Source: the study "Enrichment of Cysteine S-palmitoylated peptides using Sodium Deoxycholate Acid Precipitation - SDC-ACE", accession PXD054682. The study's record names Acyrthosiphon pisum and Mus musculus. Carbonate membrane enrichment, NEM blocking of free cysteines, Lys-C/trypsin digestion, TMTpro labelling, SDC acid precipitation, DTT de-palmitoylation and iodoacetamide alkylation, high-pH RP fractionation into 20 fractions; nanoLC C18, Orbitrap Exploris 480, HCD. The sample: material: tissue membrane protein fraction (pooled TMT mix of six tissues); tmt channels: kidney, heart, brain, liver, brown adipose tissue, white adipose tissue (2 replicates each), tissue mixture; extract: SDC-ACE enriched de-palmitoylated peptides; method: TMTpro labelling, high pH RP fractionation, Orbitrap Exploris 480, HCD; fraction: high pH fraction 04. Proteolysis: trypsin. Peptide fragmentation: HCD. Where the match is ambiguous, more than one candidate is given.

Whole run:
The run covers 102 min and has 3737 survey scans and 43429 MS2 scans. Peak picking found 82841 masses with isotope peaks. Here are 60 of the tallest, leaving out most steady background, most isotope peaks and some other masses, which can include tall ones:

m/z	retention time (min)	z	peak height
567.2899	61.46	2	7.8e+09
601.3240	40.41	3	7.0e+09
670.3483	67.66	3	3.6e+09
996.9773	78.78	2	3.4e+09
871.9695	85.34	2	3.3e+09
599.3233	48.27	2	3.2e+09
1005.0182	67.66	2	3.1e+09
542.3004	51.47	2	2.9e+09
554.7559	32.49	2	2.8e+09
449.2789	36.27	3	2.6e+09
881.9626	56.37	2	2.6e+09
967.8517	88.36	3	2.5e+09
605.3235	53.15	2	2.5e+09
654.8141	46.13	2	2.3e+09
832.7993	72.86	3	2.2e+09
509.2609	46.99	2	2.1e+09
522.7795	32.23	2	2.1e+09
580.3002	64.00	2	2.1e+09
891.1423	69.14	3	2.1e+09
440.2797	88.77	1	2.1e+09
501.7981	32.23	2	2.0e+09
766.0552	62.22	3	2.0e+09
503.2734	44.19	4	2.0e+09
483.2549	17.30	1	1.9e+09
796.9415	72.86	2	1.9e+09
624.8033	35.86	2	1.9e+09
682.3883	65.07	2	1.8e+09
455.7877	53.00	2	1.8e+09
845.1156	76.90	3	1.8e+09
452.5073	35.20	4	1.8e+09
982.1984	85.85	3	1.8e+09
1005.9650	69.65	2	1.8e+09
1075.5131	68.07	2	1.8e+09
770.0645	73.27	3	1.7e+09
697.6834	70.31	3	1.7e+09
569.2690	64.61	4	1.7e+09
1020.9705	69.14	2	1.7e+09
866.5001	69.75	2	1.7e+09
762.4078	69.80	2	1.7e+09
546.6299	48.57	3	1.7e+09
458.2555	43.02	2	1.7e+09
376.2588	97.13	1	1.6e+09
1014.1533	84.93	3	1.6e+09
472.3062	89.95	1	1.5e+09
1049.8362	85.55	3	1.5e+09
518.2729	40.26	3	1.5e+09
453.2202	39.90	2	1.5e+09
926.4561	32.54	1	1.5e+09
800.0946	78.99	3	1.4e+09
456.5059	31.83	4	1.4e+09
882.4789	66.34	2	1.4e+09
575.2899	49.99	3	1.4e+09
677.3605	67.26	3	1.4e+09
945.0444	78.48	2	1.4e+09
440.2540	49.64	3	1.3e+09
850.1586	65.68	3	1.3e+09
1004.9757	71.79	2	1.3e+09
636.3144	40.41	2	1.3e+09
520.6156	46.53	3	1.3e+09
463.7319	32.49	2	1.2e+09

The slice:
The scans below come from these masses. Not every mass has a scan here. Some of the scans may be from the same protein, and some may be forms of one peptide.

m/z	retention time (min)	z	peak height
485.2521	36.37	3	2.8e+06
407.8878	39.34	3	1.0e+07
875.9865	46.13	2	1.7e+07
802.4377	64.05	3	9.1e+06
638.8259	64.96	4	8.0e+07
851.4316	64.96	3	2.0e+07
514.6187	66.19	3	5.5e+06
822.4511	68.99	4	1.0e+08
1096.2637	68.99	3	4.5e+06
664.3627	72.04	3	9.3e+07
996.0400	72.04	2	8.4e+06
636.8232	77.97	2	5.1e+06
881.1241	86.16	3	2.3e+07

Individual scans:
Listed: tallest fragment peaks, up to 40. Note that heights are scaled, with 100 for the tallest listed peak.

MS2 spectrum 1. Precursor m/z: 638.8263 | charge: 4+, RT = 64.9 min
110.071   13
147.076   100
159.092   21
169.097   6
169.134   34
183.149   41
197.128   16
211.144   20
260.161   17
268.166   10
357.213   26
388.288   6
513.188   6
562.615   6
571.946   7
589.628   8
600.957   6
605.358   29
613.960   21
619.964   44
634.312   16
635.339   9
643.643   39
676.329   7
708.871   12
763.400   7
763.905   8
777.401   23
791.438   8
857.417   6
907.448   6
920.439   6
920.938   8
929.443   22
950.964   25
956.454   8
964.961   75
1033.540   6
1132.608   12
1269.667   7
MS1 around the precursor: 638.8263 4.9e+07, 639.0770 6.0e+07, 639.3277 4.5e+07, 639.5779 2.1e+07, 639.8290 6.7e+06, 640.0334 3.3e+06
Call: DGK(tmtpro)WQNVHFHC(cam)SGAPVAPLQ
Confidence in the match: high
Marked peaks: imm. H at 110.07, y1 at 147.08, imm. W at 159.09, internal AP at 169.10, internal PV-CO at 169.13, internal PL-CO at 183.15, internal PV at 197.13, internal PL at 211.14, y2 at 260.16, internal APV at 268.17, y3 at 357.21, b11^3 at 571.95, b12^3 at 600.96, b3 at 605.36, b13^3 at 619.96, b8^2 at 635.34, b14^3 at 643.64, b9^2 at 708.87, b10^2 at 777.40, b4 at 791.44, b11^2 at 857.42, b13-H2O^2 at 920.44, b13-NH3^2 at 920.94, b13^2 at 929.44, b14-NH3^2 at 956.45, b14^2 at 964.96, b6 at 1033.54, b7 at 1132.61, b8 at 1269.67

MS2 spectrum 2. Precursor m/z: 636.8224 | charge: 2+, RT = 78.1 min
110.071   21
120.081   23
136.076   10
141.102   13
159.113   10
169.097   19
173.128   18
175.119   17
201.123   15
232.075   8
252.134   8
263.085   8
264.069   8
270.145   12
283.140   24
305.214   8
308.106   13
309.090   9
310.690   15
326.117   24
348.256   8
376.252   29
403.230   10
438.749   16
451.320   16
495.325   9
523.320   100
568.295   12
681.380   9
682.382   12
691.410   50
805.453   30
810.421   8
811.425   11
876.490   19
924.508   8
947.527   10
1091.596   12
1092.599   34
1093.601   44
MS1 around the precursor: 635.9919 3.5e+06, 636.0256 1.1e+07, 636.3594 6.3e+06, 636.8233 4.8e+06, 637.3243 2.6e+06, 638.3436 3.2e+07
Call: (tmtpro)-AFPANAAC(cam)F
Confidence in the match: high
Marked peaks: imm. F at 120.08, internal PA-CO at 141.10, internal PA at 169.10, internal AC(cam) at 232.08, internal PAN at 283.14, cleaved tag at 305.21, y2-H2O at 308.11, y2 at 326.12, a1 at 348.26, b1 at 376.25, a2 at 495.33, b2 at 523.32, b4 at 691.41, b5 at 805.45, b6 at 876.49, b7 at 947.53

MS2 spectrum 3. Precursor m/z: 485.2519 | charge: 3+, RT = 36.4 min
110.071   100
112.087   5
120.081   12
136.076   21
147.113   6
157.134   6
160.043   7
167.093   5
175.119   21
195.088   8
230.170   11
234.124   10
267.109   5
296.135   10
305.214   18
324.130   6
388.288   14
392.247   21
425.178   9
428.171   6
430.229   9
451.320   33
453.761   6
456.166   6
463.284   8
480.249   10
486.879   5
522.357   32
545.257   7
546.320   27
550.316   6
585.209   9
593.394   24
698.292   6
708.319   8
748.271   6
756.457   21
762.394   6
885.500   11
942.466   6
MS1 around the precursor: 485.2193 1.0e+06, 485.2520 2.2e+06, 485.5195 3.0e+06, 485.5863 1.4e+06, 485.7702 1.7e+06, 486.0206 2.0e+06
Call: LC(cam)TGHEYAAK(tmtpro)
Confidence in the match: high
Marked peaks: imm. H at 110.07, imm. Y at 136.08, internal GH-CO at 167.09, internal GH at 195.09, internal HE at 267.11, internal TGH at 296.14, cleaved tag at 305.21, internal GHE at 324.13, internal TGHE at 425.18, y1 at 451.32, internal C(cam)TGH at 456.17, y2 at 522.36, y3 at 593.39, b6 at 698.29, y4 at 756.46, y5 at 885.50

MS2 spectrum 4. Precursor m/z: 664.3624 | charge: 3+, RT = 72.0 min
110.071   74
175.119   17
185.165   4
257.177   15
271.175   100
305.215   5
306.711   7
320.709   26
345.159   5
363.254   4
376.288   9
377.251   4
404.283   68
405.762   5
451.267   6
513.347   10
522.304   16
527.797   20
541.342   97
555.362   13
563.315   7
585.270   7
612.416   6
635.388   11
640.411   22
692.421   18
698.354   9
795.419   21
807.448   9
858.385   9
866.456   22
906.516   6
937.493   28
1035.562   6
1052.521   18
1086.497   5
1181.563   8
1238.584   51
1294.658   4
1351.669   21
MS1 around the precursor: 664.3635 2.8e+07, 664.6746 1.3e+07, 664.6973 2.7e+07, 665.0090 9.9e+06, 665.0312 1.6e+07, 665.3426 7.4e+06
Call: (tmtpro)-VHVIGEDAAC(cam)IAYIR
Confidence in the match: high
Marked peaks: imm. H at 110.07, y1 at 175.12, b2^2 at 271.18, cleaved tag at 305.22, b3^2 at 320.71, internal AC(cam)I at 345.16, a1 at 376.29, b4^2 at 377.25, b1 at 404.28, b5^2 at 405.76, y3 at 451.27, a2 at 513.35, y4 at 522.30, b7^2 at 527.80, b2 at 541.34, b8^2 at 563.32, a3 at 612.42, y5 at 635.39, b3 at 640.41, y6 at 795.42, y7 at 866.46, y8 at 937.49, y9 at 1052.52, y10 at 1181.56, y11 at 1238.58, y12 at 1351.67

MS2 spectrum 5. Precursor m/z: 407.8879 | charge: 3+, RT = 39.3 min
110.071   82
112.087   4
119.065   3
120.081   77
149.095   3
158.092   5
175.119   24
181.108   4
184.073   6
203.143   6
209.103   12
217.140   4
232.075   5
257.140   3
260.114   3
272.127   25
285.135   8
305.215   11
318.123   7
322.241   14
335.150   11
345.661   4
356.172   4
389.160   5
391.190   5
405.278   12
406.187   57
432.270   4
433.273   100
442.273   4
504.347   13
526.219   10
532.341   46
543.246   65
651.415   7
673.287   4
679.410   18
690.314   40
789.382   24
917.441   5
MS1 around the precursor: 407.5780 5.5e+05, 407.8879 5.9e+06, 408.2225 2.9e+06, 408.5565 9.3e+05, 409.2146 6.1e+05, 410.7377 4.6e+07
Call: (tmtpro)-QVFHAC(cam)R
Confidence in the match: high
Marked peaks: imm. H at 110.07, imm. R-NH3 at 112.09, imm. F at 120.08, y1-NH3 at 158.09, y1 at 175.12, internal HA-CO at 181.11, internal HA at 209.10, internal AC(cam) at 232.08, internal FH-CO at 257.14, y4^2 at 272.13, internal FH at 285.14, cleaved tag at 305.22, y2-NH3 at 318.12, y2 at 335.15, y5^2 at 345.66, internal FHA at 356.17, y3-NH3 at 389.16, a1 at 405.28, y3 at 406.19, b1 at 433.27, a2 at 504.35, y4-NH3 at 526.22, b2 at 532.34, y4 at 543.25, a3 at 651.42, y5-NH3 at 673.29, b3 at 679.41, y5 at 690.31, y6 at 789.38

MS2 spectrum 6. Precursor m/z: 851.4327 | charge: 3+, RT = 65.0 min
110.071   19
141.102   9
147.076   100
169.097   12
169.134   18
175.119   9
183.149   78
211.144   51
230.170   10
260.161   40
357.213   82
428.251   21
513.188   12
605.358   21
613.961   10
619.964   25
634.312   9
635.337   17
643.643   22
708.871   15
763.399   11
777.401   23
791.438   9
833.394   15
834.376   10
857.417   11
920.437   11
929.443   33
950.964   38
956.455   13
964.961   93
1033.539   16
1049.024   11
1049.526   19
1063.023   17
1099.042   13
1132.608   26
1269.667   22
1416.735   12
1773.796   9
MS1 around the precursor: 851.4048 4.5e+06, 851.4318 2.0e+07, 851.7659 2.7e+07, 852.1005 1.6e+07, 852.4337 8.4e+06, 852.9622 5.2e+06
The same neutral mass as scan 1, in a different charge state and at about the same time. Recurring here: scan 1's b9^2, b10^2, b11^2, b13^2, b14^2, y1, y2 and y3.
Call: DGK(tmtpro)WQNVHFHC(cam)SGAPVAPLQ
Confidence in the match: high
Marked peaks: imm. H at 110.07, internal AP-CO at 141.10, y1 at 147.08, internal AP at 169.10, internal PL-CO at 183.15, internal PL at 211.14, y2 at 260.16, y3 at 357.21, y4 at 428.25, b3 at 605.36, b8^2 at 635.34, b9^2 at 708.87, b10^2 at 777.40, b4 at 791.44, b11^2 at 857.42, b13-H2O^2 at 920.44, b13^2 at 929.44, b14-NH3^2 at 956.46, b14^2 at 964.96, b6 at 1033.54, b16^2 at 1063.02, b7 at 1132.61, b8 at 1269.67, b9 at 1416.74

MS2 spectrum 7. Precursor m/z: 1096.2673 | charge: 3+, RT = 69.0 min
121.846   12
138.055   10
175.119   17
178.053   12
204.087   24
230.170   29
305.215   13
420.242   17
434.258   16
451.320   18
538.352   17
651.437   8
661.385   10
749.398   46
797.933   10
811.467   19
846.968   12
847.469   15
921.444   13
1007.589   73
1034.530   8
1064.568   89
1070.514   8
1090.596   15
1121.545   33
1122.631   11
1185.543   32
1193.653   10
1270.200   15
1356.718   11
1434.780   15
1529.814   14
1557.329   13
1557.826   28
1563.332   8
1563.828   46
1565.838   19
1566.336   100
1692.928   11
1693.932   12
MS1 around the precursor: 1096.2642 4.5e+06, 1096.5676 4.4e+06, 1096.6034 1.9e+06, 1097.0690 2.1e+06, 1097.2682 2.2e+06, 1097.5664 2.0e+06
Call: (tmtpro)-DLQGGEK(tmtpro)EEPEK(tmtpro)LGDIC(cam)TSLR
Confidence in the match: fairly high
Marked peaks: y1 at 175.12, cleaved tag at 305.22, b1 at 420.24, b3 at 661.39, y6 at 749.40, b9^2 at 797.93, y12^2 at 846.97, y12^2 13C at 847.47, y8 at 921.44, y9 at 1034.53, precursor-NH3^3 at 1090.60, y12 at 1692.93, y12 13C at 1693.93

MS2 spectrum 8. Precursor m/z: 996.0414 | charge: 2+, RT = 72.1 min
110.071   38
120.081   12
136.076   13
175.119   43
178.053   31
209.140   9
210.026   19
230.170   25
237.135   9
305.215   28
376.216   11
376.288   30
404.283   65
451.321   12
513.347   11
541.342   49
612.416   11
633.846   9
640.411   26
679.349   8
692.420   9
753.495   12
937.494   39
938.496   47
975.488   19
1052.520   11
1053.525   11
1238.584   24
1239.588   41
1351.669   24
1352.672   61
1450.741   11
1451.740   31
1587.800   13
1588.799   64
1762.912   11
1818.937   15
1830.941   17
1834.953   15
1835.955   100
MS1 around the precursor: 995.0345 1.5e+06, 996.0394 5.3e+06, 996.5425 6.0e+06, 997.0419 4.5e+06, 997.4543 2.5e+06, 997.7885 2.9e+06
The same neutral mass as scan 4, in a different charge state and at about the same time. Recurring here: that scan's b1, b2, b3, y1, y8, y9, y11 and y12.
Call: (tmtpro)-VHVIGEDAAC(cam)IAYIR
Confidence in the match: high
Marked peaks: imm. H at 110.07, imm. Y at 136.08, y1 at 175.12, internal HV-CO at 209.14, internal HV at 237.14, cleaved tag at 305.22, a1 at 376.29, b1 at 404.28, a2 at 513.35, b2 at 541.34, a3 at 612.42, b3 at 640.41, b4 at 753.50, y8 at 937.49, y9 at 1052.52, y9 13C at 1053.53, y11 at 1238.58, y12 at 1351.67, y13 at 1450.74, y14 at 1587.80

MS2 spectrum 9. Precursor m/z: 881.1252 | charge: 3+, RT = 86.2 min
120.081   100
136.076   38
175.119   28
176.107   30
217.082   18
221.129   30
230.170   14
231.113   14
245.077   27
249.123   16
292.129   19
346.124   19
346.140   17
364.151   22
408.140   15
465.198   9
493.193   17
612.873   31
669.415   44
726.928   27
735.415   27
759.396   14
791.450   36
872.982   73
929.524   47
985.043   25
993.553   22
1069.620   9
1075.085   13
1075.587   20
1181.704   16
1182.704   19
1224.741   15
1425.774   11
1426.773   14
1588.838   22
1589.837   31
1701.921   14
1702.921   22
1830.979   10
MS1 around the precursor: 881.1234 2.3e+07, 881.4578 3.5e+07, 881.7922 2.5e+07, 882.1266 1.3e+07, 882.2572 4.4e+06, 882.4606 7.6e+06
Call: FTDEYQLYEDIGK(tmtpro)GAFSVVR
Confidence in the match: high
Marked peaks: imm. F at 120.08, imm. Y at 136.08, y1 at 175.12, internal TD at 217.08, a2 at 221.13, b2-H2O at 231.11, internal DE at 245.08, b2 at 249.12, internal YQ at 292.13, internal TDE at 346.12, b3-H2O at 346.14, b3 at 364.15, internal DEY at 408.14, a4 at 465.20, b4 at 493.19, y9^2 at 612.87, y10^2 at 669.42, y11^2 at 726.93, y7 at 735.42, y12^2 at 791.45, y13^2 at 872.98, y14^2 at 929.52, y15-NH3^2 at 985.04, y15^2 at 993.55, y16^2 at 1075.09, y16^2 13C at 1075.59, y9 at 1224.74

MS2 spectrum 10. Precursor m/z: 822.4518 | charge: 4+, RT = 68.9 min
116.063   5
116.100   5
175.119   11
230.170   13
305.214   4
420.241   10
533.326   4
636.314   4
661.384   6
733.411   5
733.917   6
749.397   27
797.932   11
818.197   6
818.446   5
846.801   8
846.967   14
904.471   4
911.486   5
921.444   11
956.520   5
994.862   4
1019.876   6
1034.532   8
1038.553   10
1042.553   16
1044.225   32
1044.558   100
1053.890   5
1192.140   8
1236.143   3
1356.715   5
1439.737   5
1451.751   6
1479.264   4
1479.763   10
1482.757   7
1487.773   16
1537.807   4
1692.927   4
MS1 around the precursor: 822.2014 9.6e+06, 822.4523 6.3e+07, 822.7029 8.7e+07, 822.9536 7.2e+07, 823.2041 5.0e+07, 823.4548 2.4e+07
Same neutral mass as scan 7, in a different charge state and at about the same time. Recurring here: scan 7's b3, b9^2, y1, y6, y8, y9, y12 and y12^2.
Call: (tmtpro)-DLQGGEK(tmtpro)EEPEK(tmtpro)LGDIC(cam)TSLR
Confidence in the match: high
Marked peaks: y1 at 175.12, cleaved tag at 305.21, b1 at 420.24, b2 at 533.33, y5 at 636.31, b3 at 661.38, b8^2 at 733.41, y10^2 at 733.92, y6 at 749.40, b9^2 at 797.93, precursor-NH3^4 at 818.20, precursor-NH3^4 13C at 818.45, b15^3 at 846.80, y12^2 at 846.97, b6 at 904.47, y13^2 at 911.49, y8 at 921.44, y20^3 at 956.52, y9 at 1034.53, y12 at 1692.93

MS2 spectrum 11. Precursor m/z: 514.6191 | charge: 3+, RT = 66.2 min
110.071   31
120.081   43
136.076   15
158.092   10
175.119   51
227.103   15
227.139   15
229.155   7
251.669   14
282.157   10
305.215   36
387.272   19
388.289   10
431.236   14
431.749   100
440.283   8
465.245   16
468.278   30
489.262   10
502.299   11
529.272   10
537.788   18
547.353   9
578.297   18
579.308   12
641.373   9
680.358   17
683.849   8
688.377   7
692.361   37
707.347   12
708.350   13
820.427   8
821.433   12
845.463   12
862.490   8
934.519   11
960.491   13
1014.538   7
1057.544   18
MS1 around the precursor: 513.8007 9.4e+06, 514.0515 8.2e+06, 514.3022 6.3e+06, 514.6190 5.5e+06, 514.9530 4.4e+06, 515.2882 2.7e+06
Call: (tmtpro)-YPN(deam)GFRDVLR
Confidence in the match: high
Marked peaks: imm. F at 120.08, imm. Y at 136.08, y1-NH3 at 158.09, y1 at 175.12, cleaved tag at 305.22, y3 at 387.27, y7^2 at 431.75, a1 at 440.28, b1 at 468.28, y8^2 at 489.26, y4 at 502.30, y9-NH3^2 at 529.27, y9^2 at 537.79, b7^2 at 578.30, y5-NH3 at 641.37, b3 at 680.36, y7-NH3 at 845.46, y7 at 862.49, y8-NH3 at 960.49, y9-NH3 at 1057.54

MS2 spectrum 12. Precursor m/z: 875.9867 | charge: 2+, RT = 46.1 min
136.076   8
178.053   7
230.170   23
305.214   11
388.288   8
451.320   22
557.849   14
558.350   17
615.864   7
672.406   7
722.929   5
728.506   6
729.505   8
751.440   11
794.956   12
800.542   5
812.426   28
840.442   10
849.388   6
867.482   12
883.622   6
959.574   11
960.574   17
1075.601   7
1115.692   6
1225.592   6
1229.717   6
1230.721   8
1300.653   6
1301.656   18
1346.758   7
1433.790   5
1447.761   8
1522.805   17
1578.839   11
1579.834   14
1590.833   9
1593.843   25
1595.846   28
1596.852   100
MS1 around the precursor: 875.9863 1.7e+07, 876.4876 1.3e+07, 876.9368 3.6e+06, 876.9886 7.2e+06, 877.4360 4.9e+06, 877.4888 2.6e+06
Call: YSGTLDC(cam)AK(tmtpro)K(tmtpro)
Confidence in the match: medium
Marked peaks: imm. Y at 136.08, cleaved tag at 305.21, y1 at 451.32, precursor-NH3^2 at 867.48, y2 at 883.62, y5 at 1229.72, y5 13C at 1230.72, b9 at 1300.65

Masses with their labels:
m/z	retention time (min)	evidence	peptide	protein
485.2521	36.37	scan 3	LC(cam)TGHEYAAK(tmtpro)	Camk2b
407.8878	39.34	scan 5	(tmtpro)-QVFHAC(cam)R	Dpysl5
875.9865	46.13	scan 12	YSGTLDC(cam)AK(tmtpro)K(tmtpro) (uncertain)	Slc25a20, if the peptide is right
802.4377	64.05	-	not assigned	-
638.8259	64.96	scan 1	DGK(tmtpro)WQNVHFHC(cam)SGAPVAPLQ	Camk2b
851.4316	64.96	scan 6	DGK(tmtpro)WQNVHFHC(cam)SGAPVAPLQ	Camk2b
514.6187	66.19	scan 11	(tmtpro)-YPN(deam)GFRDVLR	Slc25a20
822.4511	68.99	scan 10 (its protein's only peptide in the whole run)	(tmtpro)-DLQGGEK(tmtpro)EEPEK(tmtpro)LGDIC(cam)TSLR	Syt2 (rests on one peptide)
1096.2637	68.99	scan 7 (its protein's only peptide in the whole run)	(tmtpro)-DLQGGEK(tmtpro)EEPEK(tmtpro)LGDIC(cam)TSLR	Syt2 (rests on one peptide)
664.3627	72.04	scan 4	(tmtpro)-VHVIGEDAAC(cam)IAYIR	Camk2b (or a close relative)
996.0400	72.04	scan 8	(tmtpro)-VHVIGEDAAC(cam)IAYIR	Camk2b (or a close relative)
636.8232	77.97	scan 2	(tmtpro)-AFPANAAC(cam)F	Slc25a20
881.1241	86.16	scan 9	FTDEYQLYEDIGK(tmtpro)GAFSVVR	Camk2b

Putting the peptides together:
- Scans 1, 3, 4, 6, 8 and 9: 4 peptides of Calcium/calmodulin-dependent protein kinase type II subunit beta (Camk2b, P28652). These scans cover residues 10-29, 34-43, 483-497 and 523-542 of its 542 residues. 1 of the peptides could also come from a close relative.
- Scans 2 and 11: 2 peptides of Mitochondrial carnitine/acylcarnitine carrier protein (Slc25a20, Q9Z2Z6). These scans cover residues 245-254 and 276-284 of its 301 residues. Scan 12 may belong here too.